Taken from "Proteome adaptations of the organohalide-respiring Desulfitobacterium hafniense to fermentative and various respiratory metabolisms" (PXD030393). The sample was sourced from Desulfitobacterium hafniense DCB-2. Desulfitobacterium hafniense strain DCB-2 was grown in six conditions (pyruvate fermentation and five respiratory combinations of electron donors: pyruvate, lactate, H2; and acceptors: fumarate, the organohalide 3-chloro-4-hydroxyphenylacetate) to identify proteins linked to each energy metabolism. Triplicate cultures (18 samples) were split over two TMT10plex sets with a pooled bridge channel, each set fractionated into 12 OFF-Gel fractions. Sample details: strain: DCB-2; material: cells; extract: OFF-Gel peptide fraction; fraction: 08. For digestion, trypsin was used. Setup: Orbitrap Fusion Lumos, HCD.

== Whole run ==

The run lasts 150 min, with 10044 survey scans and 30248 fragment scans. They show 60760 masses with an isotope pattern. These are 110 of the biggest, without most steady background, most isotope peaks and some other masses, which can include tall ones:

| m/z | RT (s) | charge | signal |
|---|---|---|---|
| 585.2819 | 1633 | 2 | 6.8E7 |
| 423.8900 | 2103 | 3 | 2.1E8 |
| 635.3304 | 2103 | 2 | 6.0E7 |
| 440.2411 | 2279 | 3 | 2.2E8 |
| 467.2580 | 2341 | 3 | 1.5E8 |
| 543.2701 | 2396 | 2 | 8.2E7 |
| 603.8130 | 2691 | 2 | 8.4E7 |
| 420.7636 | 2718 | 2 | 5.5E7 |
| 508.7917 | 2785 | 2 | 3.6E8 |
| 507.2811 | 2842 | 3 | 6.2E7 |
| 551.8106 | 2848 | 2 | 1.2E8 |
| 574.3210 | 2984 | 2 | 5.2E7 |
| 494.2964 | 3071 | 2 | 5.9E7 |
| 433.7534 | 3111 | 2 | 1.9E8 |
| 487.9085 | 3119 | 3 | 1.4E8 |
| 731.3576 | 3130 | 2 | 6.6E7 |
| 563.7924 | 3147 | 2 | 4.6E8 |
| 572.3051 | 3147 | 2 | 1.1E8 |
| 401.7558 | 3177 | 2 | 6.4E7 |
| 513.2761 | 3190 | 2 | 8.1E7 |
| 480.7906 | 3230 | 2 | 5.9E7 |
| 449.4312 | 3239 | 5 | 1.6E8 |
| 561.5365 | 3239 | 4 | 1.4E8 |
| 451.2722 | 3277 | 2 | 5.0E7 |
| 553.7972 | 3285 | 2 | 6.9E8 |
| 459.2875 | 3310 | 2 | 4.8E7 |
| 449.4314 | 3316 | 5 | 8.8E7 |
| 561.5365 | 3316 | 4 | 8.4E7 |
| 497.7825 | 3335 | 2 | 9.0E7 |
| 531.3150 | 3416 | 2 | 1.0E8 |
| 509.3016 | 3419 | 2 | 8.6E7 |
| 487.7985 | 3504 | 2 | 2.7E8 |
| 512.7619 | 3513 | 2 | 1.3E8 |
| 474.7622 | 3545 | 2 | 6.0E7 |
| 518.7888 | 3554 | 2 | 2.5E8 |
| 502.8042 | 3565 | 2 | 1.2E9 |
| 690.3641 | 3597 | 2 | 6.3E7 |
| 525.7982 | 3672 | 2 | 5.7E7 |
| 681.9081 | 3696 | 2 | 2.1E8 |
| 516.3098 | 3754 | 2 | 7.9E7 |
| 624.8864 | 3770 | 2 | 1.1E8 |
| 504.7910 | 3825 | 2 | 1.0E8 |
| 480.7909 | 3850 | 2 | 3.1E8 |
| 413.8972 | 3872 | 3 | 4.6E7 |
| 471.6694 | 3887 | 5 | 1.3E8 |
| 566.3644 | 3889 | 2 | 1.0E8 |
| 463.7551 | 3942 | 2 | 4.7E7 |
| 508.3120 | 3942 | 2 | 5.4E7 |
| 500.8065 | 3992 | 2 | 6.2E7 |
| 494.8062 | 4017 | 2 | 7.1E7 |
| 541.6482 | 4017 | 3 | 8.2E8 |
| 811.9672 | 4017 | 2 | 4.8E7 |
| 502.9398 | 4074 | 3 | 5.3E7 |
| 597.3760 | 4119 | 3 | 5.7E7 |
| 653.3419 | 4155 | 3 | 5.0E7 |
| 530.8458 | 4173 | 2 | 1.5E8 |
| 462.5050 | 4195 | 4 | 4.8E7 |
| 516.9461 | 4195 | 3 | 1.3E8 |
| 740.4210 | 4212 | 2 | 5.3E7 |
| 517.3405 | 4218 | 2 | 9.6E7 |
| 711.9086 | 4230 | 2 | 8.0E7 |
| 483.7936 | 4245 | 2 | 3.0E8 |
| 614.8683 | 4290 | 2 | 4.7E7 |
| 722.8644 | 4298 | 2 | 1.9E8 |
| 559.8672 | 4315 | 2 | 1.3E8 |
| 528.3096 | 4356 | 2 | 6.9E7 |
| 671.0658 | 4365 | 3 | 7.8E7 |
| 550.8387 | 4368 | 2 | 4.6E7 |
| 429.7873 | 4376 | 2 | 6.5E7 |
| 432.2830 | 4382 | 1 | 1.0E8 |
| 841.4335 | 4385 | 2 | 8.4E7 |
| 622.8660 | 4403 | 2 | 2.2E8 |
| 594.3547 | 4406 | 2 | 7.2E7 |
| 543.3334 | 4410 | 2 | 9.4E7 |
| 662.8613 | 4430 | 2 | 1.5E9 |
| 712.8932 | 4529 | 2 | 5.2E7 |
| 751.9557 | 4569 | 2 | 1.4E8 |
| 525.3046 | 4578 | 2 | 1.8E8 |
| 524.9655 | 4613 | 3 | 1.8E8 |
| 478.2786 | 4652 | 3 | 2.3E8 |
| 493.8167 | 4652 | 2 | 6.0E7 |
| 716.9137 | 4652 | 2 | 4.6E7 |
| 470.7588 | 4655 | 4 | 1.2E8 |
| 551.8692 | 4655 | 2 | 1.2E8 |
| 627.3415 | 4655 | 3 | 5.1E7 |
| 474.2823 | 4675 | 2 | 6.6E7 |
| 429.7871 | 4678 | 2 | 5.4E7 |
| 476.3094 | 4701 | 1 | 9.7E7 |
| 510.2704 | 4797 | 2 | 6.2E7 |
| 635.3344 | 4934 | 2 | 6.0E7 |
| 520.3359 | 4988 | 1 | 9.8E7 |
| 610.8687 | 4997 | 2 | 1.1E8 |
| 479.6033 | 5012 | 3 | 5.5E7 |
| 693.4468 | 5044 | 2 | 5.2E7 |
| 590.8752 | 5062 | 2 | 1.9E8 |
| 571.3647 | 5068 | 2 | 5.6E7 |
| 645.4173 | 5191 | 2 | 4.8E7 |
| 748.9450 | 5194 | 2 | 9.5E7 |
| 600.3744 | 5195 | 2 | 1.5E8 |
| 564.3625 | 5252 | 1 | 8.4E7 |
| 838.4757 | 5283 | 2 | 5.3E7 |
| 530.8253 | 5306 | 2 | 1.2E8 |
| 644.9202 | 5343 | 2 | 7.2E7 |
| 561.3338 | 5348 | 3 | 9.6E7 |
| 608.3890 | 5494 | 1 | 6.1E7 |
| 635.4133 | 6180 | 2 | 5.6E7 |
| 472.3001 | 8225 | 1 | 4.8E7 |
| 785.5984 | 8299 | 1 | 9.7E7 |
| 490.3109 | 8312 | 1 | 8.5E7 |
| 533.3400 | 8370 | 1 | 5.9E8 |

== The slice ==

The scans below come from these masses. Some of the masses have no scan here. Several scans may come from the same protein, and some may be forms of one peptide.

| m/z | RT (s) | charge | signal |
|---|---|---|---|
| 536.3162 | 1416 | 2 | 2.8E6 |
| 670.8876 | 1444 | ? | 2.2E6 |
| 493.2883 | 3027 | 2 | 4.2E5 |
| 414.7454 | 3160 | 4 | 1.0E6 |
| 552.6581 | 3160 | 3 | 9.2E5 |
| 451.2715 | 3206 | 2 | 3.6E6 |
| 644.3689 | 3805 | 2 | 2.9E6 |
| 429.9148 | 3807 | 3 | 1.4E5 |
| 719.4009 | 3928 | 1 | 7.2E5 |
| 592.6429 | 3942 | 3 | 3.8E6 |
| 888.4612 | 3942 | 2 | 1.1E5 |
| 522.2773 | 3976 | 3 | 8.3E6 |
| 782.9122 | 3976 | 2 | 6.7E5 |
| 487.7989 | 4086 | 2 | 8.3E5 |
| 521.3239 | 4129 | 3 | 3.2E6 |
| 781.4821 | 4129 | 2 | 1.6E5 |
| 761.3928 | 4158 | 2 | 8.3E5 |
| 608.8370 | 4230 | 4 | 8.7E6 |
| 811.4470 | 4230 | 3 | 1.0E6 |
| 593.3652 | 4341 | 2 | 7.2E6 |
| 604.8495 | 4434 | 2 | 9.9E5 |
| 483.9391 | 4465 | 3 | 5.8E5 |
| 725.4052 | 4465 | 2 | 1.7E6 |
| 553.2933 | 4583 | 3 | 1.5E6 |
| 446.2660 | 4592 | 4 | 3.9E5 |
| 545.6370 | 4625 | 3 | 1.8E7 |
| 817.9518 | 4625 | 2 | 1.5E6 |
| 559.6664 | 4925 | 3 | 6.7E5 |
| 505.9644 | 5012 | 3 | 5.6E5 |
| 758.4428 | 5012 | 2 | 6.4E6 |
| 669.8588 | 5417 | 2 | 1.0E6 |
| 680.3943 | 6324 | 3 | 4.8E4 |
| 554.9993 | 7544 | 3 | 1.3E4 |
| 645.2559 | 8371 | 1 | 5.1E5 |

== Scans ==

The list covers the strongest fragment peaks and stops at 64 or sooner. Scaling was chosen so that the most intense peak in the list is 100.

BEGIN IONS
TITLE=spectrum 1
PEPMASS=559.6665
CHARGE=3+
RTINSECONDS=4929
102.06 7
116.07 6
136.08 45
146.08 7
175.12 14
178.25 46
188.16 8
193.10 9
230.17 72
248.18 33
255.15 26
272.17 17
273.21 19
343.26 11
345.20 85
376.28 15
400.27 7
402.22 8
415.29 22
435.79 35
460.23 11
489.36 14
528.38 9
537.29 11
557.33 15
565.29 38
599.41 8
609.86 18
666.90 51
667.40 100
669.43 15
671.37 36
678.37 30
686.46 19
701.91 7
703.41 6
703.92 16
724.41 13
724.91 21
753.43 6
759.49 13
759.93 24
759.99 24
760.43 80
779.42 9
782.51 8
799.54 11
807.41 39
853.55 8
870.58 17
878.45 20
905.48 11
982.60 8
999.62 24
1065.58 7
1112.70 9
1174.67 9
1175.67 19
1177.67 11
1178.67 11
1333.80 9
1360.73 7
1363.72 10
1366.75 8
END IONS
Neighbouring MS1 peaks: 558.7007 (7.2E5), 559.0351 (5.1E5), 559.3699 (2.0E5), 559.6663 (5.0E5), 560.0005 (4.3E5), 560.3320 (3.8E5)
Likeliest peptide: [+229.1629]-N[+0.9840]GYLEALGK[+229.1629]PR, firm
Identified fragments: imm. E at 102.06, imm. Y at 136.08, y1 at 175.12, intact tag at 230.17, y2-NH3 at 255.15, y2 at 272.17, b1 at 345.20, y5^2+ at 400.27, b2 at 402.22, internal-GK[+229.1629] at 415.29, y6^2+ at 435.79, internal-LGK[+229.1629] at 528.38, a3 at 537.29, b3 at 565.29, internal-ALGK[+229.1629] at 599.41, y10^2+ at 666.90, y4-NH3 at 669.43, b4 at 678.37, y4 at 686.46, b9^2+ at 703.41, a5 at 779.42, y5-NH3 at 782.51, y5 at 799.54, b5 at 807.41, y6-NH3 at 853.55, y6 at 870.58, b6 at 878.45, y7-NH3 at 982.60, y7 at 999.62, y8 at 1112.70

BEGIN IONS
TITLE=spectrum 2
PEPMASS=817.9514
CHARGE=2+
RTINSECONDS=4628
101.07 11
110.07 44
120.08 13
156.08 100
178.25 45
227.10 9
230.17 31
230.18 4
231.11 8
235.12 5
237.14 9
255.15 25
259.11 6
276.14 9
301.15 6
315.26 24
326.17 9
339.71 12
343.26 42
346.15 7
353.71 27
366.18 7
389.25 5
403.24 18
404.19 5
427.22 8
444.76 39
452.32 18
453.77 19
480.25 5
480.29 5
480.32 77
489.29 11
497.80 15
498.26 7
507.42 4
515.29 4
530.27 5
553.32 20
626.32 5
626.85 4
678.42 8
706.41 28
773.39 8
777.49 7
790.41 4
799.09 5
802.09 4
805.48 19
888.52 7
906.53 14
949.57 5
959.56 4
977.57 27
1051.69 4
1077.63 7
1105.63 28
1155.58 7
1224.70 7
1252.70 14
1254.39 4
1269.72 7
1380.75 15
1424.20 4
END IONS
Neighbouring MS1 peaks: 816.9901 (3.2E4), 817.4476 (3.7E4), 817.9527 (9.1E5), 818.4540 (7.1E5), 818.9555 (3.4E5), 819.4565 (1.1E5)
Likeliest peptide: [+229.1629]-LHPEVTAQFQVH, firm
Identified fragments: imm. Q at 101.07, imm. H at 110.07, imm. F at 120.08, y1 at 156.08, internal-PE at 227.10, intact tag at 230.17, internal-HP at 235.12, y2-H2O at 237.14, y2 at 255.15, internal-QF at 276.14, internal-TAQ at 301.15, a1 at 315.26, internal-PEV at 326.17, b1 at 343.26, y3-NH3 at 366.18, internal-QFQ at 404.19, internal-PEVT at 427.22, b6-H2O^2+ at 444.76, a2 at 452.32, b6^2+ at 453.77, b2 at 480.32, b7^2+ at 489.29, internal-PEVTA at 498.26, y4 at 530.27, b8^2+ at 553.32, internal-PEVTAQ at 626.32, b9^2+ at 626.85, a4 at 678.42, b4 at 706.41, a5 at 777.49, b5 at 805.48, b6-H2O at 888.52, b6 at 906.53, a7 at 949.57, b7-H2O at 959.56, b7 at 977.57, a8 at 1077.63, b8 at 1105.63, y10 at 1155.58, a9 at 1224.70, b9 at 1252.70, b10 at 1380.75

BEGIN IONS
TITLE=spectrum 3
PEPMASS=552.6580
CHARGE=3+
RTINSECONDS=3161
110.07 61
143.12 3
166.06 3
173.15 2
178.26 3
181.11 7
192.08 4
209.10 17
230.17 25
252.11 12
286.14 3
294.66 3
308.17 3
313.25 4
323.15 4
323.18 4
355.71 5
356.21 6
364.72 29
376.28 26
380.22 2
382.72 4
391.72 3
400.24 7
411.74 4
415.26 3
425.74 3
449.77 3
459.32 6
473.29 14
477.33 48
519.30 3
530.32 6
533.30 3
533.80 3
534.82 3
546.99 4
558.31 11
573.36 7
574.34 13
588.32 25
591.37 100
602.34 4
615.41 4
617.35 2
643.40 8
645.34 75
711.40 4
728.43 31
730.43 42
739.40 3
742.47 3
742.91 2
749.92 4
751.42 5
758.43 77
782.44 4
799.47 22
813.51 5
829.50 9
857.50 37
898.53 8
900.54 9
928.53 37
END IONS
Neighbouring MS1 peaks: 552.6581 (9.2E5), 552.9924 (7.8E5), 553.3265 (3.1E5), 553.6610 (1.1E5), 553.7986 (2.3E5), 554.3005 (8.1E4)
Likeliest peptide: DK[+229.1629]DGIVAHNTK[+229.1629], firm
Identified fragments: imm. H at 110.07, internal-AH-CO at 181.11, internal-AH at 209.10, intact tag at 230.17, internal-HN at 252.11, internal-DGI at 286.14, b3^2+ at 294.66, internal-VAH at 308.17, internal-AHN at 323.15, b4^2+ at 323.18, y4-H2O^2+ at 355.71, y4-NH3^2+ at 356.21, y4^2+ at 364.72, y1 at 376.28, y5-NH3^2+ at 391.72, y5^2+ at 400.24, y6^2+ at 449.77, y2-H2O at 459.32, b2 at 473.29, y2 at 477.33, internal-K[+229.1629]DG at 530.32, b8^2+ at 533.30, b8^2+ M+1 at 533.80, y8^2+ at 534.82, parent-NH3^3+ at 546.99, y3-H2O at 573.36, y3-NH3 at 574.34, b3 at 588.32, y3 at 591.37, a4 at 617.35, internal-K[+229.1629]DGI at 643.40, b4 at 645.34, y4-NH3 at 711.40, y4 at 728.43, a5 at 730.43, b5 at 758.43, y5-NH3 at 782.44, y5 at 799.47, a6 at 829.50, b6 at 857.50, y6 at 898.53, a7 at 900.54, b7 at 928.53

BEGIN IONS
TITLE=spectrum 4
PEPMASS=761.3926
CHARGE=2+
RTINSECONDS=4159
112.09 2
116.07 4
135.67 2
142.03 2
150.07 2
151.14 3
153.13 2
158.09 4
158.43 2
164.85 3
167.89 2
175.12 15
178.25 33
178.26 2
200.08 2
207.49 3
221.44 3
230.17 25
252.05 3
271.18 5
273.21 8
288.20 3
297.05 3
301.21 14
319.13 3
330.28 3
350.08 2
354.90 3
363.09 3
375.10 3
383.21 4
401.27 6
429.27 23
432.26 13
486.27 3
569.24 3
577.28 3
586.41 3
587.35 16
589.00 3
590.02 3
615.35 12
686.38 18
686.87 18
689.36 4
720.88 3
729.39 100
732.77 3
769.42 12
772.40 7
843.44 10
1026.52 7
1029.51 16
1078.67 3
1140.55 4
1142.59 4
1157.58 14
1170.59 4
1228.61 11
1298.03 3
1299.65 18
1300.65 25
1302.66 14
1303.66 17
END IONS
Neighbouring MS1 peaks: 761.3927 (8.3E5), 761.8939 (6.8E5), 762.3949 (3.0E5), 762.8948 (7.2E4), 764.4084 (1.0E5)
Likeliest peptide: [+229.1629]-AQWAM[+15.9949]QEGSLR, firm
Identified fragments: imm. R-NH3 at 112.09, y1-NH3 at 158.09, y1 at 175.12, intact tag at 230.17, y2-NH3 at 271.18, a1 at 273.21, y2 at 288.20, b1 at 301.21, a2 at 401.27, b2 at 429.27, y4 at 432.26, a3 at 587.35, b3 at 615.35, b4 at 686.38, y6 at 689.36, parent-CH4SO^2+ at 729.39, b5-CH4SO at 769.42, y7-CH4SO at 772.40, y8-CH4SO at 843.44, b7-CH4SO at 1026.52, y9-CH4SO at 1029.51, y10-CH4SO at 1157.58, b9-CH4SO at 1170.59

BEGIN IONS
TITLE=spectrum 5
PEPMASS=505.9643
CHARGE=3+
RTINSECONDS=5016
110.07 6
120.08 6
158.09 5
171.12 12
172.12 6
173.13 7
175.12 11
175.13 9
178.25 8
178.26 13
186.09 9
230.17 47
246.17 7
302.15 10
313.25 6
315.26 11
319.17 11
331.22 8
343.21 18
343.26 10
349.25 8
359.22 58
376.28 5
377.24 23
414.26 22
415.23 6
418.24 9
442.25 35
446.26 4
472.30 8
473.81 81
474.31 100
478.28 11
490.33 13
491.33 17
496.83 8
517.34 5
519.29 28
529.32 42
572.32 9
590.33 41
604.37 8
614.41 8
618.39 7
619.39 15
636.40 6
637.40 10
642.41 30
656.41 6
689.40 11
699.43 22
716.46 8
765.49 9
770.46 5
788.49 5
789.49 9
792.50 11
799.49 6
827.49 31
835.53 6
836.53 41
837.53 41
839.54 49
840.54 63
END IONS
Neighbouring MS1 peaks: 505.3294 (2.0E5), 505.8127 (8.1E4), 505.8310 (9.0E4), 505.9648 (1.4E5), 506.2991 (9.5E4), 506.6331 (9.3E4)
Likeliest peptide: [+229.1629]-ELGLGQVATVSGR, firm
Identified fragments: y1-NH3 at 158.09, y1 at 175.12, intact tag at 230.17, y3-NH3 at 302.15, y3 at 319.17, a1 at 331.22, b1 at 359.22, y4 at 418.24, b2 at 472.30, y5 at 519.29, b3 at 529.32, y6-H2O at 572.32, y6 at 590.33, a4 at 614.41, b4 at 642.41, y7 at 689.40, b5 at 699.43, a6 at 799.49, b6 at 827.49

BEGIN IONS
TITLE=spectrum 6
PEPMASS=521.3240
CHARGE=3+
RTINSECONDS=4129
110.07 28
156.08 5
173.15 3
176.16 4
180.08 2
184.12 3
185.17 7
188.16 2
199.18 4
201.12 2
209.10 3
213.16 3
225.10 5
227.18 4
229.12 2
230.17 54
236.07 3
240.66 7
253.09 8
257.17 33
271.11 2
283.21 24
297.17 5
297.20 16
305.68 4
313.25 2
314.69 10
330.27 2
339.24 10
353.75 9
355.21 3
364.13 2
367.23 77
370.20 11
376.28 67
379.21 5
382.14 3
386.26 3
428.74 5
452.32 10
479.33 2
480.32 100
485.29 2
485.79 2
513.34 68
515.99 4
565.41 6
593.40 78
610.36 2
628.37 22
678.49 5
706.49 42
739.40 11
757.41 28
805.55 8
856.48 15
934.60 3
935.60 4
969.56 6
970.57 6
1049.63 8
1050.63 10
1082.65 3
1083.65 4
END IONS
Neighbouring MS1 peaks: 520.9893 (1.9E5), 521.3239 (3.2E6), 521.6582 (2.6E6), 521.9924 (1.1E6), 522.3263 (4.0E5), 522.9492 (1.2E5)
Likeliest peptide: [+229.1629]-HIILVEDHK[+229.1629], firm
Identified fragments: imm. H at 110.07, b1^2+ at 184.12, internal-LV-CO at 185.17, internal-II-CO at 199.18, internal-VE-CO at 201.12, internal-LV at 213.16, internal-DH-CO at 225.10, internal-II at 227.18, internal-VE at 229.12, intact tag at 230.17, b2^2+ at 240.66, internal-DH at 253.09, y2^2+ at 257.17, b3^2+ at 297.20, y3-H2O^2+ at 305.68, y3^2+ at 314.69, a1 at 339.24, b4^2+ at 353.75, internal-EDH-H2O at 364.13, b1 at 367.23, y4-H2O^2+ at 370.20, y1 at 376.28, y4^2+ at 379.21, internal-EDH at 382.14, y5^2+ at 428.74, a2 at 452.32, b2 at 480.32, y6^2+ at 485.29, y6^2+ M+1 at 485.79, y2 at 513.34, a3 at 565.41, b3 at 593.40, y3-H2O at 610.36, y3 at 628.37, a4 at 678.49, b4 at 706.49, y4-H2O at 739.40, y4 at 757.41, b5 at 805.55, y5 at 856.48, b6 at 934.60, y6 at 969.56, y6 M+1 at 970.57, b7 at 1049.63, b7 M+1 at 1050.63, y7 at 1082.65, y7 M+1 at 1083.65

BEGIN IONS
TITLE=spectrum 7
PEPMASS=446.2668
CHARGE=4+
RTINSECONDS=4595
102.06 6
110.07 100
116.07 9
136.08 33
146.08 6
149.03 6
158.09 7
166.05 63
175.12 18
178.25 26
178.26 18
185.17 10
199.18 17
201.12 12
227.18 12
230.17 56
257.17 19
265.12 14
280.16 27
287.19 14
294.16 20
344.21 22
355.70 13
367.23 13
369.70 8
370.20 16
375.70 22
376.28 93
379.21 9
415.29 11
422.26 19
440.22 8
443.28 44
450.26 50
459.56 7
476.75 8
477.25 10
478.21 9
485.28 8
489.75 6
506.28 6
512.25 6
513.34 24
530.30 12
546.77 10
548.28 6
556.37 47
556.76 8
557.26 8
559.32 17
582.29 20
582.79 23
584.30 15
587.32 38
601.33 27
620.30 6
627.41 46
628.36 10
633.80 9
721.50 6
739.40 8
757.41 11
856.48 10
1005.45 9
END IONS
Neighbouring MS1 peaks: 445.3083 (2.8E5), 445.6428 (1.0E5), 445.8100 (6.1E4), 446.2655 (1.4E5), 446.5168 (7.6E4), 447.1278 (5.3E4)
Relative to scan 6, this peptide measures about 220.09 Da heavier. Recurring here: scan 6's y1, y2, y2^2+, y3, y4, y4^2+, y5 and y6^2+. Moved by the same mass, divided by the ion's charge: scan 6's b1 to 587.32 (b3 here), b1^2+ to 294.16 (b3^2+ here).
Likeliest peptide: [+229.1629]-GYHIILVEDHK[+229.1629], firm
Identified fragments: imm. E at 102.06, imm. H at 110.07, imm. Y at 136.08, intact tag at 230.17, y2^2+ at 257.17, b1 at 287.19, b3^2+ at 294.16, y4-H2O^2+ at 370.20, y1 at 376.28, y4^2+ at 379.21, a2 at 422.26, b2 at 450.26, y6^2+ at 485.28, y2 at 513.34, a3 at 559.32, b3 at 587.32, y3 at 628.36, y4-H2O at 739.40, y4 at 757.41, y5 at 856.48

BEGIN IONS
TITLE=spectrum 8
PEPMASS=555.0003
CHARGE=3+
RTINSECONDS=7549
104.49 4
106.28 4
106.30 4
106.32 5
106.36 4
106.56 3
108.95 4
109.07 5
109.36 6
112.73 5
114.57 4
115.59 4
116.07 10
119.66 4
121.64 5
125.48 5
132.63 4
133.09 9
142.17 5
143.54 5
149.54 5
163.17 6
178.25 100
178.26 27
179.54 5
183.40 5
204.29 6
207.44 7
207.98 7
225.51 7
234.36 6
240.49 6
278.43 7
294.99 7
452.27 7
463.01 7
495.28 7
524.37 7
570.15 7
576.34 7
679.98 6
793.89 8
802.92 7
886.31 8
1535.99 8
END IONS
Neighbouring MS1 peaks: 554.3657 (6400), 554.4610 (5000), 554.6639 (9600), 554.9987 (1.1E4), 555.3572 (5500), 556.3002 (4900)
Likeliest peptide: none found

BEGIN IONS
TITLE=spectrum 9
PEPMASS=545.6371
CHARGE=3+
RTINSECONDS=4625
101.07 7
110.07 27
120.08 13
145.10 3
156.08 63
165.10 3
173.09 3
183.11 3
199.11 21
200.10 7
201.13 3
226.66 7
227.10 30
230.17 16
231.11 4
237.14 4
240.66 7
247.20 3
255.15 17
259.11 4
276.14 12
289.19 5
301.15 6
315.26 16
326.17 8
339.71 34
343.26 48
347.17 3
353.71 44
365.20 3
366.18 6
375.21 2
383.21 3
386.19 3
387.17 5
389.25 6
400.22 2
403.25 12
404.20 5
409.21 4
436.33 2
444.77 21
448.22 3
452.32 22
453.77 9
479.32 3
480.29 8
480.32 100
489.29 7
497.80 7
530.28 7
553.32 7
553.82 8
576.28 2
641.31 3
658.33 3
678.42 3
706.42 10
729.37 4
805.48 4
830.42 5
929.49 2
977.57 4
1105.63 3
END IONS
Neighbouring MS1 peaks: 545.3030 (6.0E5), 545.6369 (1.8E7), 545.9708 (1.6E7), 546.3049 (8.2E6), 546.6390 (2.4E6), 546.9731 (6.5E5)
The same neutral mass as scan 2, at another charge and at about the same time. Recurring here: that scan's b6^2+, b7, b7^2+, b8, b8^2+, y1, y2 and y4.
Likeliest peptide: [+229.1629]-LHPEVTAQFQVH, firm
Identified fragments: imm. Q at 101.07, imm. H at 110.07, imm. F at 120.08, internal-TA-CO at 145.10, y1 at 156.08, internal-TA at 173.09, internal-VT-H2O at 183.11, internal-PE-CO at 199.11, internal-AQ at 200.10, internal-VT at 201.13, internal-PE at 227.10, intact tag at 230.17, y2-H2O at 237.14, b2^2+ at 240.66, y2 at 255.15, internal-QF at 276.14, b3^2+ at 289.19, internal-TAQ at 301.15, a1 at 315.26, internal-PEV at 326.17, b1 at 343.26, internal-AQF at 347.17, b4^2+ at 353.71, y3-H2O at 365.20, y3-NH3 at 366.18, internal-FQV at 375.21, y3 at 383.21, internal-VTAQ at 400.22, b5^2+ at 403.25, internal-QFQ at 404.20, b6-H2O^2+ at 444.77, internal-TAQF at 448.22, a2 at 452.32, b6^2+ at 453.77, b7-H2O^2+ at 480.29, b2 at 480.32, b7^2+ at 489.29, y4 at 530.28, b8^2+ at 553.32, b8^2+ M+1 at 553.82, y5-NH3 at 641.31, y5 at 658.33, a4 at 678.42, b4 at 706.42, y6 at 729.37, b5 at 805.48, y7 at 830.42, y8 at 929.49, b7 at 977.57, b8 at 1105.63

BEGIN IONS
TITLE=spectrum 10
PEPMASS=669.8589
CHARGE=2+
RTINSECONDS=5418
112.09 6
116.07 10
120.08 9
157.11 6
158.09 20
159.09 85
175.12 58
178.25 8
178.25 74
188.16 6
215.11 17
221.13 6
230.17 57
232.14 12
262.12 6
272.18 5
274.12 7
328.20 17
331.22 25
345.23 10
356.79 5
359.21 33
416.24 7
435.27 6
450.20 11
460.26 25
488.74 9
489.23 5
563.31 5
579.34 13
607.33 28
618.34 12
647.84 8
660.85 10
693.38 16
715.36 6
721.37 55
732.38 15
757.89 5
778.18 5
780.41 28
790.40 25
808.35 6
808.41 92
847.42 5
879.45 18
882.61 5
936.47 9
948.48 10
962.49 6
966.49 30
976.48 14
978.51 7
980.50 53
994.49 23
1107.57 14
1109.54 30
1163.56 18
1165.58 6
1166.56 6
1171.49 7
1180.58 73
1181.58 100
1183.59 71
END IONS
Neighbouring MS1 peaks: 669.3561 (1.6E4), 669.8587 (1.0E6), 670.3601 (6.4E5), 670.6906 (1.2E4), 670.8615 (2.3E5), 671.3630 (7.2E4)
Likeliest peptide: [+229.1629]-ETFNSWLGR, firm
Identified fragments: imm. R-NH3 at 112.09, imm. F at 120.08, y1-H2O at 157.11, y1-NH3 at 158.09, imm. W at 159.09, y1 at 175.12, y2-NH3 at 215.11, intact tag at 230.17, y2 at 232.14, internal-FN at 262.12, internal-SW at 274.12, y3-NH3 at 328.20, a1 at 331.22, y3 at 345.23, b1 at 359.21, internal-TFNS at 450.20, b2 at 460.26, a3 at 579.34, b3 at 607.33, y5 at 618.34, parent-H2O^2+ at 660.85, a4 at 693.38, y6-NH3 at 715.36, b4 at 721.37, y6 at 732.38, a5 at 780.41, b5-H2O at 790.40, b5 at 808.41, y7 at 879.45, y8-H2O at 962.49, a6 at 966.49, b6-H2O at 976.48, y8 at 980.50, b6 at 994.49, b7 at 1107.57

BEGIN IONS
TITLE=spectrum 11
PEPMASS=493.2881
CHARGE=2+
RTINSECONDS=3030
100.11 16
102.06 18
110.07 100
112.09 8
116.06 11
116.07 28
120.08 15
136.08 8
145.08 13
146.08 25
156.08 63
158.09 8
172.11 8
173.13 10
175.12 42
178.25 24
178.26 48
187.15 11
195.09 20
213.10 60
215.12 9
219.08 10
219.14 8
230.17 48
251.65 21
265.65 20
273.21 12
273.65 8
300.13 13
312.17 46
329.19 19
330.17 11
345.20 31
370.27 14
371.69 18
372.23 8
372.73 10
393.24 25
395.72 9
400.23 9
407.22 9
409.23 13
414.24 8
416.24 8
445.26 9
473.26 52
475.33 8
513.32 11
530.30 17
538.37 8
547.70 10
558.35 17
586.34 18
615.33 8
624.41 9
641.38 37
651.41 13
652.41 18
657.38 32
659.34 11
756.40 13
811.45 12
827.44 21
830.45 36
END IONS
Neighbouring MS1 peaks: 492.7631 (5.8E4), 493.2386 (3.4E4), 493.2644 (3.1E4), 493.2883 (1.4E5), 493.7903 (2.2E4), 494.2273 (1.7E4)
Likeliest peptide: [+229.1629]-DQIAPGR, good
Identified fragments: imm. R-NH3 at 112.09, y1-NH3 at 158.09, y1 at 175.12, y2-NH3 at 215.12, intact tag at 230.17, y3-NH3 at 312.17, y3 at 329.19, b1 at 345.20, y4 at 400.23, a2 at 445.26, b2 at 473.26, y5 at 513.32, a3 at 558.35, b3 at 586.34, y6 at 641.38, b4 at 657.38, b6 at 811.45

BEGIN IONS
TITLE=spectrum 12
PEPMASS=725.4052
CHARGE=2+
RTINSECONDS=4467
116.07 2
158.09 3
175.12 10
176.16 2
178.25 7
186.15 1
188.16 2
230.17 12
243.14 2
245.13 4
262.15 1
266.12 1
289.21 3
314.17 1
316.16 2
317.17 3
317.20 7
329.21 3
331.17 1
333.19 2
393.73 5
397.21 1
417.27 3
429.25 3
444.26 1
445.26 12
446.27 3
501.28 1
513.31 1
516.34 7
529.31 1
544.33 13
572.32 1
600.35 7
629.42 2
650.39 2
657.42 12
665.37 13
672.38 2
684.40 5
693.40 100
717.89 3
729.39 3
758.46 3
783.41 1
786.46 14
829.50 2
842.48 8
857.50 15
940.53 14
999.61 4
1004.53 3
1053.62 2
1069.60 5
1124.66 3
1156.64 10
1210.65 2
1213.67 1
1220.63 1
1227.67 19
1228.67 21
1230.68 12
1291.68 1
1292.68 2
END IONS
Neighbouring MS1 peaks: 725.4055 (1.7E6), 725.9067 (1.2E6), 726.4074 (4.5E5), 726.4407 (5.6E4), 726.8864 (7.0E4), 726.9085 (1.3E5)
Likeliest peptide: [+229.1629]-SQVLEAM[+15.9949]IASR, firm
Identified fragments: y1-NH3 at 158.09, y1 at 175.12, intact tag at 230.17, y2-NH3 at 245.13, y2 at 262.15, a1 at 289.21, internal-LEA at 314.17, y3-NH3 at 316.16, b1 at 317.20, y3 at 333.19, a2 at 417.27, y4-NH3 at 429.25, b2 at 445.26, y4 at 446.27, a3 at 516.34, y5-CH4SO at 529.31, b3 at 544.33, y6-CH4SO at 600.35, a4 at 629.42, b4 at 657.42, parent-CH4SO^2+ at 693.40, y7-CH4SO at 729.39, a5 at 758.46, b5 at 786.46, a6 at 829.50, y8-CH4SO at 842.48, b6 at 857.50, b7-CH4SO at 940.53, b7 at 1004.53, b8-CH4SO at 1053.62, y10-CH4SO at 1069.60, b9-CH4SO at 1124.66

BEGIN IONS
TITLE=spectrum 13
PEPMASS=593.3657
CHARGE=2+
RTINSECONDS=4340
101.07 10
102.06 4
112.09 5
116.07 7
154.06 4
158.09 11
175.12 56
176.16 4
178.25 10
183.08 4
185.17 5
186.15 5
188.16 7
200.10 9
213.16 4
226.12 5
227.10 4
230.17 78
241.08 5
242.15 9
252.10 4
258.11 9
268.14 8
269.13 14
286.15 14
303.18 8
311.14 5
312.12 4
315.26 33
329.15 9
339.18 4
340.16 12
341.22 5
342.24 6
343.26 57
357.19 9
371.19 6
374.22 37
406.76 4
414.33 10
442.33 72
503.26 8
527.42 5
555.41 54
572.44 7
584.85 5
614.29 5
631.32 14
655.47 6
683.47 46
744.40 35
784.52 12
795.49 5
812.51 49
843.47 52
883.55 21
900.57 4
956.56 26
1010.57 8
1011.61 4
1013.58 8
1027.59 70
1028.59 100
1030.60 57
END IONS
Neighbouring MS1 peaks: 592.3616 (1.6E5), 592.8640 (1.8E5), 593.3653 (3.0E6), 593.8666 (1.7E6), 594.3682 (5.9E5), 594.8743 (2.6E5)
Likeliest peptide: [+229.1629]-LVIQEAQR, firm
Identified fragments: imm. Q at 101.07, imm. E at 102.06, imm. R-NH3 at 112.09, y1-NH3 at 158.09, y1 at 175.12, internal-VI-CO at 185.17, internal-AQ at 200.10, internal-VI at 213.16, intact tag at 230.17, internal-IQ at 242.15, internal-QE at 258.11, y2-NH3 at 286.15, y2 at 303.18, internal-QEA-H2O at 311.14, a1 at 315.26, internal-QEA at 329.15, internal-VIQ at 341.22, b1 at 343.26, y3-NH3 at 357.19, internal-IQE at 371.19, y3 at 374.22, a2 at 414.33, b2 at 442.33, y4 at 503.26, a3 at 527.42, b3 at 555.41, parent-NH3^2+ at 584.85, y5-NH3 at 614.29, y5 at 631.32, a4 at 655.47, b4 at 683.47, y6 at 744.40, a5 at 784.52, b5-NH3 at 795.49, b5 at 812.51, y7 at 843.47, b6 at 883.55, b7 at 1011.61

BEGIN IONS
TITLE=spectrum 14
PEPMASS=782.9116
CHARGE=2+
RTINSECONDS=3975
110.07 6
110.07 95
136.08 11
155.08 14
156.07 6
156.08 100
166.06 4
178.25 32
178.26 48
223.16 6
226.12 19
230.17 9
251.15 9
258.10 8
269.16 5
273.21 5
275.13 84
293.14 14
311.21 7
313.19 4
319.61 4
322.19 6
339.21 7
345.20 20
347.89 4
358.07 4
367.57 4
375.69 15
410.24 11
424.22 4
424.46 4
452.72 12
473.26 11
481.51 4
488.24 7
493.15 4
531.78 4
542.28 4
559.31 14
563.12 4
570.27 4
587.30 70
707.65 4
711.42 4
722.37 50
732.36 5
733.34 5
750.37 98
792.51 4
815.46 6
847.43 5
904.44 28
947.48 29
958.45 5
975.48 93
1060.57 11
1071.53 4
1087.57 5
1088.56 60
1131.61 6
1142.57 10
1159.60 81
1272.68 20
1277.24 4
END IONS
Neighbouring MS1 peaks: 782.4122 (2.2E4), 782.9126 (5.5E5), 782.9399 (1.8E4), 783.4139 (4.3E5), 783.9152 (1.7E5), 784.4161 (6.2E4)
Likeliest peptide: [+229.1629]-DQNYPGAIAIHH, firm
Identified fragments: imm. H at 110.07, imm. Y at 136.08, internal-PG at 155.08, y1 at 156.08, internal-IH-CO at 223.16, internal-PGA at 226.12, intact tag at 230.17, internal-IH at 251.15, y2-H2O at 275.13, y2 at 293.14, internal-GAIA at 313.19, internal-AIH at 322.19, internal-PGAI at 339.21, b1 at 345.20, internal-PGAIA at 410.24, b2 at 473.26, a3 at 559.31, b3-NH3 at 570.27, b3 at 587.30, a4 at 722.37, b4-H2O at 732.36, b4-NH3 at 733.34, b4 at 750.37, y8 at 815.46, b5 at 847.43, b6 at 904.44, a7 at 947.48, b7-NH3 at 958.45, b7 at 975.48, a8 at 1060.57, b8-NH3 at 1071.53, b8 at 1088.56, a9 at 1131.61, b9-NH3 at 1142.57, b9 at 1159.60, b10 at 1272.68

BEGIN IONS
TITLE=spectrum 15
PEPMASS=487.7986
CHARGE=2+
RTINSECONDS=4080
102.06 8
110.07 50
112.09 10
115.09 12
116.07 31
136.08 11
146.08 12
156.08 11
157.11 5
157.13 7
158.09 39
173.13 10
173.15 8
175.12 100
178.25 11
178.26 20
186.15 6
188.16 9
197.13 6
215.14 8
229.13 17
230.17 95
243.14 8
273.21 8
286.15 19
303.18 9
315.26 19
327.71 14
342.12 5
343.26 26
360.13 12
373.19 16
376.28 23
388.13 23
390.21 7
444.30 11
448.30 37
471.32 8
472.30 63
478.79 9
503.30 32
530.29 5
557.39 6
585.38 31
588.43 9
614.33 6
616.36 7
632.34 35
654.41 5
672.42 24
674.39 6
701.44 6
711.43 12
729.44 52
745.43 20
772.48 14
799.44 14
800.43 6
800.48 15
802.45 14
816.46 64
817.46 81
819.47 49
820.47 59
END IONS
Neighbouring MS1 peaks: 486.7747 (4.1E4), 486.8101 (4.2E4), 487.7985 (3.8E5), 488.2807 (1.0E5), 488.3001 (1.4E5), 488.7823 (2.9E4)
Likeliest peptide: [+229.1629]-IELSGAR, firm
Identified fragments: imm. E at 102.06, imm. R-NH3 at 112.09, y1-H2O at 157.11, y1-NH3 at 158.09, y1 at 175.12, internal-EL-CO at 215.14, y2-NH3 at 229.13, intact tag at 230.17, internal-EL at 243.14, y3-NH3 at 286.15, y3 at 303.18, a1 at 315.26, b1 at 343.26, y4-NH3 at 373.19, y4 at 390.21, a2 at 444.30, b2 at 472.30, parent-H2O^2+ at 478.79, y5 at 503.30, a3 at 557.39, b3 at 585.38, y6-H2O at 614.33, y6 at 632.34, b4-H2O at 654.41, b4 at 672.42, a5 at 701.44, b5-H2O at 711.43, b5 at 729.44, a6 at 772.48, b6 at 800.48

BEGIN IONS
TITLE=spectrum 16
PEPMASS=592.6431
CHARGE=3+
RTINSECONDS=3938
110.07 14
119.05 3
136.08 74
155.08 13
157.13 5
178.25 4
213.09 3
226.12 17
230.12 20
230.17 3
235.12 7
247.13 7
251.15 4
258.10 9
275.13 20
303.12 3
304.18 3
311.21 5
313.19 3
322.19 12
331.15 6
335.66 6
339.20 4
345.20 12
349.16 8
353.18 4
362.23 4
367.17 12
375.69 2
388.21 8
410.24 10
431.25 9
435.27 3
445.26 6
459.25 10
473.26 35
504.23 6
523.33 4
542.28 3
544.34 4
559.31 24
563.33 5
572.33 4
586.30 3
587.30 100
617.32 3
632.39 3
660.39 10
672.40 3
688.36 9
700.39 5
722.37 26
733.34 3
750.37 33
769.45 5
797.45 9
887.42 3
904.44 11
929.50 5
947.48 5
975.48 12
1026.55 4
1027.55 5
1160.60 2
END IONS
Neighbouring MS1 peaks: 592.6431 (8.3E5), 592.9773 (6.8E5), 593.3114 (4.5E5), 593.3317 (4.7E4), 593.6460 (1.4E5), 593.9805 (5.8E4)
Compared with scan 14, this peptide measures about 211.10 Da heavier. Shared peaks include that scan's b1, b2, b3, b4, b6 and b7. Shifted by that mass: that scan's y1 to 367.17 (y3 here), y2 to 504.23 (y4 here), y8 to 1026.55 (y10 here).
Likeliest peptide: [+229.1629]-DQNYPGAIAIHHPN, firm
Identified fragments: imm. H at 110.07, imm. Y at 136.08, internal-PG at 155.08, y2-NH3 at 213.09, internal-PGA at 226.12, y2 at 230.12, intact tag at 230.17, internal-HP at 235.12, internal-HH-CO at 247.13, internal-IH at 251.15, internal-HH at 275.13, internal-GAIA at 313.19, internal-AIH at 322.19, internal-PGAI at 339.20, b1 at 345.20, y3-H2O at 349.16, y3 at 367.17, internal-IHH at 388.21, internal-PGAIA at 410.24, internal-IAIH at 435.27, a2 at 445.26, internal-AIHH at 459.25, b2 at 473.26, y4 at 504.23, internal-PGAIAI at 523.33, a3 at 559.31, b3 at 587.30, y5 at 617.32, y6 at 688.36, a4 at 722.37, b4-NH3 at 733.34, b4 at 750.37, b6-NH3 at 887.42, b6 at 904.44, y9 at 929.50, a7 at 947.48, b7 at 975.48, y10 at 1026.55, y10 M+1 at 1027.55

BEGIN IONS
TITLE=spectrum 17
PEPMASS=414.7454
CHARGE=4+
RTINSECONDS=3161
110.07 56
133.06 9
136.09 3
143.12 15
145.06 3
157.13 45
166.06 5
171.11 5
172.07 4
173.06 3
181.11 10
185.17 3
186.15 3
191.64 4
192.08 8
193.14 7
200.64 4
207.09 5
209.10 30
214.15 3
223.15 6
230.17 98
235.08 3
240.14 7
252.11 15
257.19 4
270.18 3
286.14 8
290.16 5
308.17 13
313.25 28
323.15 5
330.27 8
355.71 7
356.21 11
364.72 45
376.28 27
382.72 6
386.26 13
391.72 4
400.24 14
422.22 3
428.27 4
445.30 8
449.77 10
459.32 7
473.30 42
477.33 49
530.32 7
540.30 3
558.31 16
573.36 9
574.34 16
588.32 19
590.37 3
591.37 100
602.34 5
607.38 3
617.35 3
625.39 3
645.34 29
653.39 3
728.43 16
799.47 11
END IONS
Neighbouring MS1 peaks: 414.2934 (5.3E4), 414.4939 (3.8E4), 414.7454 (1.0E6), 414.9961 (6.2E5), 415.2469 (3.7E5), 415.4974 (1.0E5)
The same neutral mass as scan 3, in a different charge state and at about the same time. Recurring here: scan 3's y1, y2, y3, y4, y4^2+, y5, y5^2+ and y6^2+.
Likeliest peptide: DK[+229.1629]DGIVAHNTK[+229.1629], firm
Identified fragments: imm. H at 110.07, internal-GI-CO at 143.12, internal-DG-CO at 145.06, internal-GI at 171.11, internal-DG at 173.06, internal-AH-CO at 181.11, internal-AH at 209.10, intact tag at 230.17, internal-HN at 252.11, internal-GIV at 270.18, internal-DGI at 286.14, internal-VAH at 308.17, internal-AHN at 323.15, y4-H2O^2+ at 355.71, y4-NH3^2+ at 356.21, y4^2+ at 364.72, y1 at 376.28, y5-NH3^2+ at 391.72, y5^2+ at 400.24, internal-VAHN at 422.22, a2 at 445.30, y6^2+ at 449.77, y2-H2O at 459.32, b2 at 473.30, y2 at 477.33, internal-K[+229.1629]DG at 530.32, y3-H2O at 573.36, y3-NH3 at 574.34, b3 at 588.32, y3 at 591.37, a4 at 617.35, b4 at 645.34, y4 at 728.43, y5 at 799.47

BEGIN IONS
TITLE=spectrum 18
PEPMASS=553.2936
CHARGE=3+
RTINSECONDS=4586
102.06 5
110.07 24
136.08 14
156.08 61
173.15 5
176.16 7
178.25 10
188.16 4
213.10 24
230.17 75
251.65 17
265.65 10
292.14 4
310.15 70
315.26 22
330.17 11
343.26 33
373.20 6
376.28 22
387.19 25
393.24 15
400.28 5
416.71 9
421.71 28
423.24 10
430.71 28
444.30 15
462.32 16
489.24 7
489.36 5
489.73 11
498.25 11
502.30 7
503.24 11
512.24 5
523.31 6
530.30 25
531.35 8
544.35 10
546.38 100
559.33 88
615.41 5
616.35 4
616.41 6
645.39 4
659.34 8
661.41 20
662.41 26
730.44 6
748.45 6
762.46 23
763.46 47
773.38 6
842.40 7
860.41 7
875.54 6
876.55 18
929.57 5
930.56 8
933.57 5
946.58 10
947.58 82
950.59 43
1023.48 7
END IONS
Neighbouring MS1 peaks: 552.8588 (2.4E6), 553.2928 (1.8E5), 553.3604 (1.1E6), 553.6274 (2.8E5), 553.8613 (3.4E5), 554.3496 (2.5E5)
Likeliest peptide: [+229.1629]-YHENSYIVIPGH, firm
Identified fragments: imm. E at 102.06, imm. H at 110.07, imm. Y at 136.08, y1 at 156.08, y2 at 213.10, intact tag at 230.17, b2^2+ at 265.65, y3-H2O at 292.14, y3 at 310.15, b3^2+ at 330.17, b4^2+ at 387.19, b1 at 393.24, b5-H2O^2+ at 421.71, y4 at 423.24, b5^2+ at 430.71, a2 at 502.30, b6-H2O^2+ at 503.24, b6^2+ at 512.24, b2 at 530.30, b3 at 659.34, b4 at 773.38, b5-H2O at 842.40, b5 at 860.41, b6 at 1023.48

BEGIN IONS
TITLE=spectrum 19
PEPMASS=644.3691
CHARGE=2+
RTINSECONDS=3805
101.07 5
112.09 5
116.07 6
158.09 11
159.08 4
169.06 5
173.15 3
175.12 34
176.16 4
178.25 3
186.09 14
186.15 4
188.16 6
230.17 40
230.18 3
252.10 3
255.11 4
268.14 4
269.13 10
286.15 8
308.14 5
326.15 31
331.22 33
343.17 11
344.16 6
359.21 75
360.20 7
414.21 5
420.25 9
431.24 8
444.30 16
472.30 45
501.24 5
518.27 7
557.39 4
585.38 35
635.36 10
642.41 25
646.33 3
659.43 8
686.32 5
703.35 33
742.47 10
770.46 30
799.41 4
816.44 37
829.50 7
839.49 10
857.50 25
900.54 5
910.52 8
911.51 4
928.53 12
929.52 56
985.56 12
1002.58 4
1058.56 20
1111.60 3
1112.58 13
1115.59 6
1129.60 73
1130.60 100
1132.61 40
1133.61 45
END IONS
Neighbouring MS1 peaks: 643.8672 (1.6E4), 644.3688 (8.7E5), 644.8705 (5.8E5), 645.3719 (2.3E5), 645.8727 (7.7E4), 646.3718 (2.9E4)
Likeliest peptide: [+229.1629]-EILGQSAGQR, firm
Identified fragments: imm. Q at 101.07, imm. R-NH3 at 112.09, y1-NH3 at 158.09, internal-SA at 159.08, y1 at 175.12, internal-GQ at 186.09, intact tag at 230.17, y2-NH3 at 286.15, a1 at 331.22, y3-NH3 at 343.17, internal-GQSA at 344.16, b1 at 359.21, y3 at 360.20, y4-NH3 at 414.21, y4 at 431.24, a2 at 444.30, b2 at 472.30, y5-NH3 at 501.24, y5 at 518.27, a3 at 557.39, b3 at 585.38, parent-H2O^2+ at 635.36, b4 at 642.41, y6 at 646.33, y7-NH3 at 686.32, y7 at 703.35, a5 at 742.47, b5 at 770.46, y8-NH3 at 799.41, y8 at 816.44, a6 at 829.50, b6-H2O at 839.49, b6 at 857.50, a7 at 900.54, b7-H2O at 910.52, b7-NH3 at 911.51, b7 at 928.53, y9 at 929.52, b8 at 985.56

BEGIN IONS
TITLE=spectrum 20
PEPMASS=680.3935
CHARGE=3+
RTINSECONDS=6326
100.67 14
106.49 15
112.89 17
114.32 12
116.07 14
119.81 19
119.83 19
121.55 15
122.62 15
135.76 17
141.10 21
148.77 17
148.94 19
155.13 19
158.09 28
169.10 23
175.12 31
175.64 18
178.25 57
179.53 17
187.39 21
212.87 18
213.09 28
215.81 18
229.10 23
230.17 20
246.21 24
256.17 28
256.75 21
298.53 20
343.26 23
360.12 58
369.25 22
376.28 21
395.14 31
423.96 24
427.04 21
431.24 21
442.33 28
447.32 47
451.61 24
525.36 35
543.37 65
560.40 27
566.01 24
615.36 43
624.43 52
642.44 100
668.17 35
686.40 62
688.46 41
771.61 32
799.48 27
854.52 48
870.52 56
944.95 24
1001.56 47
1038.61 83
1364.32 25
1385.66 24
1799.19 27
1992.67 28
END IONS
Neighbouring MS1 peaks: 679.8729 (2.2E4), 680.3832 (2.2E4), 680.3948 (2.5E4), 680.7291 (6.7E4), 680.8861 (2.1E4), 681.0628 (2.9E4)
Likeliest peptide: [+229.1629]-IVTVPDM[+15.9949]PAALAALQAGR, firm
Identified fragments: internal-PA-CO at 141.10, y1-NH3 at 158.09, internal-PA at 169.10, y1 at 175.12, internal-PD at 213.09, intact tag at 230.17, internal-AAL at 256.17, b1 at 343.26, internal-PDM[+15.9949] at 360.12, internal-LAAL at 369.25, y4 at 431.24, b2 at 442.33, b3-H2O at 525.36, b3 at 543.37, y6 at 615.36, b4-H2O at 624.43, b4 at 642.44, y7 at 686.40, y8 at 799.48, b6 at 854.52, y9 at 870.52, b7 at 1001.56, y11 at 1038.61

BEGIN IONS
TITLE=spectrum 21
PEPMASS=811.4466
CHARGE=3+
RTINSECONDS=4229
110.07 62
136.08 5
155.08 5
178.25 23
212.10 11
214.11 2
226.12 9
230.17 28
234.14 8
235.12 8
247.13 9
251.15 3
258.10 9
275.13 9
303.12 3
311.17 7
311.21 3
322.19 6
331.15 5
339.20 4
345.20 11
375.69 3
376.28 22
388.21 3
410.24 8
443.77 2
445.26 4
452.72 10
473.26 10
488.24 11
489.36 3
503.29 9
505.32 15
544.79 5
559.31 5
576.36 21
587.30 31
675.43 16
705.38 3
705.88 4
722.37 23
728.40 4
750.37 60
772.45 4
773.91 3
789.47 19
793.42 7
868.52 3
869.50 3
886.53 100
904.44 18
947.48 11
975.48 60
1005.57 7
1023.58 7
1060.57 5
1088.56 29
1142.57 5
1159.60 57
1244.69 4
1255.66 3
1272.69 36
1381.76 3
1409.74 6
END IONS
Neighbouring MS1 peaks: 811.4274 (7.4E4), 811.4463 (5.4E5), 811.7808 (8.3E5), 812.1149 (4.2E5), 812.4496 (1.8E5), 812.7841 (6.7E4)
Against scan 16, this peptide measures about 656.41 Da heavier. Recurring here: that scan's b1, b2, b3, b4, b6 and b7. Shifted by that mass: scan 16's y2 to 886.53 (y6 here), y3 to 1023.58 (y7 here).
Likeliest peptide: [+229.1629]-DQNYPGAIAIHHPNVAEK[+229.1629], firm
Identified fragments: imm. H at 110.07, imm. Y at 136.08, internal-PG at 155.08, internal-PN at 212.10, internal-PGA at 226.12, intact tag at 230.17, internal-HP at 235.12, internal-HH-CO at 247.13, internal-IH at 251.15, internal-HH at 275.13, internal-PNV at 311.17, internal-AIH at 322.19, internal-PGAI at 339.20, b1 at 345.20, y1 at 376.28, internal-IHH at 388.21, internal-PGAIA at 410.24, y6^2+ at 443.77, a2 at 445.26, b2 at 473.26, y7-H2O^2+ at 503.29, y2 at 505.32, a3 at 559.31, y3 at 576.36, b3 at 587.30, y4 at 675.43, b11^2+ at 705.38, b11^2+ M+1 at 705.88, a4 at 722.37, b4 at 750.37, y5-NH3 at 772.45, b12^2+ at 773.91, y5 at 789.47, y6-H2O at 868.52, y6-NH3 at 869.50, y6 at 886.53, b6 at 904.44, a7 at 947.48, b7 at 975.48, y7-H2O at 1005.57, y7 at 1023.58, a8 at 1060.57, b8 at 1088.56, b9-NH3 at 1142.57, b9 at 1159.60, a10 at 1244.69, b10-NH3 at 1255.66, b10 at 1272.69, a11 at 1381.76, b11 at 1409.74

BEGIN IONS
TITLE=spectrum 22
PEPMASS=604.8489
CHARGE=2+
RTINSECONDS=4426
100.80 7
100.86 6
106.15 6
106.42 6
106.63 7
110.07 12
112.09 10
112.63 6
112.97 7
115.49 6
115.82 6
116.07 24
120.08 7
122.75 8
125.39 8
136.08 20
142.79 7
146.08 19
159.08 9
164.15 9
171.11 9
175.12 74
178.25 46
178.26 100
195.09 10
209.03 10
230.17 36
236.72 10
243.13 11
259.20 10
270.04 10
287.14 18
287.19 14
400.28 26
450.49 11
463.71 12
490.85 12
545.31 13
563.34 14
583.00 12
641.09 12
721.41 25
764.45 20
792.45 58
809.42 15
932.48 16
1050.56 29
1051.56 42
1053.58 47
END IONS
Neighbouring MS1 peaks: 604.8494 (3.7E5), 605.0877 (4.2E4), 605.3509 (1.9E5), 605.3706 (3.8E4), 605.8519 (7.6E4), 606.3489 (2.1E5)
Likeliest peptide: [+229.1629]-GIYTGALER, good
Identified fragments: imm. R-NH3 at 112.09, imm. Y at 136.08, y1 at 175.12, intact tag at 230.17, a1 at 259.20, y2-NH3 at 287.14, b1 at 287.19, b2 at 400.28, y5 at 545.31, b3 at 563.34, b5 at 721.41, a6 at 764.45, b6 at 792.45, y7 at 809.42

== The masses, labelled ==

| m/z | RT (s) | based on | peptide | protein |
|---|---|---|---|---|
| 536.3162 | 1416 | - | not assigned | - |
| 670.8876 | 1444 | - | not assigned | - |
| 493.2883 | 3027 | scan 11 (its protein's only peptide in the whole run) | [+229.1629]-DQIAPGR | Uncharacterized protein (B8FNZ5) (rests on one peptide) |
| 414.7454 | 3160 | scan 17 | DK[+229.1629]DGIVAHNTK[+229.1629] | 4Fe-4S ferredoxin iron-sulfur binding domain protein (B8G2M8) |
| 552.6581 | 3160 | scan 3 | DK[+229.1629]DGIVAHNTK[+229.1629] | 4Fe-4S ferredoxin iron-sulfur binding domain protein (B8G2M8) |
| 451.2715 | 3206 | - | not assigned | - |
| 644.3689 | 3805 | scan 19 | [+229.1629]-EILGQSAGQR | UDP-N-acetylglucosamine 2-epimerase (non-hydrolyzing) (B8FZ65) |
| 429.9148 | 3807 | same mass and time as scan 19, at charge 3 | [+229.1629]-EILGQSAGQR | UDP-N-acetylglucosamine 2-epimerase (non-hydrolyzing) (B8FZ65) |
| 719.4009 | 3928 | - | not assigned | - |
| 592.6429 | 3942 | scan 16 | [+229.1629]-DQNYPGAIAIHHPN | Protease 1 (P15636) of Achromobacter lyticus, a contaminant |
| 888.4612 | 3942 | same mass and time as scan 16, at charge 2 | [+229.1629]-DQNYPGAIAIHHPN | Protease 1 (P15636) of Achromobacter lyticus, a contaminant |
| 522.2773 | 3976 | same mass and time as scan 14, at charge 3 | [+229.1629]-DQNYPGAIAIHH | Protease 1 (P15636) of Achromobacter lyticus, a contaminant |
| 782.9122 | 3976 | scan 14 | [+229.1629]-DQNYPGAIAIHH | Protease 1 (P15636) of Achromobacter lyticus, a contaminant |
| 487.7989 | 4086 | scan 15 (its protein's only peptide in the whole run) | [+229.1629]-IELSGAR | Uncharacterized protein (B8FV49) (rests on one peptide) |
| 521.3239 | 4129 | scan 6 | [+229.1629]-HIILVEDHK[+229.1629] | peptidylprolyl isomerase (B8FZB8) |
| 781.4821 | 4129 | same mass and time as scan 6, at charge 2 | [+229.1629]-HIILVEDHK[+229.1629] | peptidylprolyl isomerase (B8FZB8) |
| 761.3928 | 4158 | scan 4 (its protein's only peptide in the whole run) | [+229.1629]-AQWAM[+15.9949]QEGSLR | MazG-like family (B8G0J1) (rests on one peptide) |
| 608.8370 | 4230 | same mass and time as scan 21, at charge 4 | [+229.1629]-DQNYPGAIAIHHPNVAEK[+229.1629] | Protease 1 (P15636) of Achromobacter lyticus, a contaminant |
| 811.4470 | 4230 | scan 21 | [+229.1629]-DQNYPGAIAIHHPNVAEK[+229.1629] | Protease 1 (P15636) of Achromobacter lyticus, a contaminant |
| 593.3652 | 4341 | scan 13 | [+229.1629]-LVIQEAQR | peptidylprolyl isomerase (B8FZB8) |
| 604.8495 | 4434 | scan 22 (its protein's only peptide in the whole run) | [+229.1629]-GIYTGALER | PAS modulated sigma54 specific transcriptional regulator, Fis family (B8FPV9) (rests on one peptide) |
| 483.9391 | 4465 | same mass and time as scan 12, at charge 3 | [+229.1629]-SQVLEAM[+15.9949]IASR | peptidylprolyl isomerase (B8FZB8) |
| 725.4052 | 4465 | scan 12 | [+229.1629]-SQVLEAM[+15.9949]IASR | peptidylprolyl isomerase (B8FZB8) |
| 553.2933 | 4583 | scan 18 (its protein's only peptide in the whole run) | [+229.1629]-YHENSYIVIPGH | REase associating with pPIWI RE domain-containing protein (B8FVS4) (rests on one peptide) |
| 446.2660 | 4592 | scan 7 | [+229.1629]-GYHIILVEDHK[+229.1629] | peptidylprolyl isomerase (B8FZB8) |
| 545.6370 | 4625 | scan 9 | [+229.1629]-LHPEVTAQFQVH | rplI |
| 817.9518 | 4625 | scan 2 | [+229.1629]-LHPEVTAQFQVH | rplI |
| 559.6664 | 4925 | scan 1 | [+229.1629]-N[+0.9840]GYLEALGK[+229.1629]PR | Band 7 protein (B8G2I2) |
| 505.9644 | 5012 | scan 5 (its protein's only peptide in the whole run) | [+229.1629]-ELGLGQVATVSGR | gpmI (rests on one peptide) |
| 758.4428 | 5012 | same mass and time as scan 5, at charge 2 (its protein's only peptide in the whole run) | [+229.1629]-ELGLGQVATVSGR | gpmI (rests on one peptide) |
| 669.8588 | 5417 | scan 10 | [+229.1629]-ETFNSWLGR | rsmH |
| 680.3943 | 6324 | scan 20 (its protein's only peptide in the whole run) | [+229.1629]-IVTVPDM[+15.9949]PAALAALQAGR | Ectoine/hydroxyectoine ABC transporter solute-binding protein (B8FW24) (rests on one peptide) |
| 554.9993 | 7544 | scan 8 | not assigned | - |
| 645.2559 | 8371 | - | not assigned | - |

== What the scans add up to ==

- Scans 6, 7, 12 and 13: 4 peptides of peptidylprolyl isomerase (Dhaf_0132, B8FZB8). These scans cover residues 75-93 and 253-263 of its 315 residues.
- Scans 14, 16 and 21: 3 peptides of Protease 1 (P15636, Achromobacter lyticus), a common contaminant. These scans cover residues 343-360 of its 653 residues.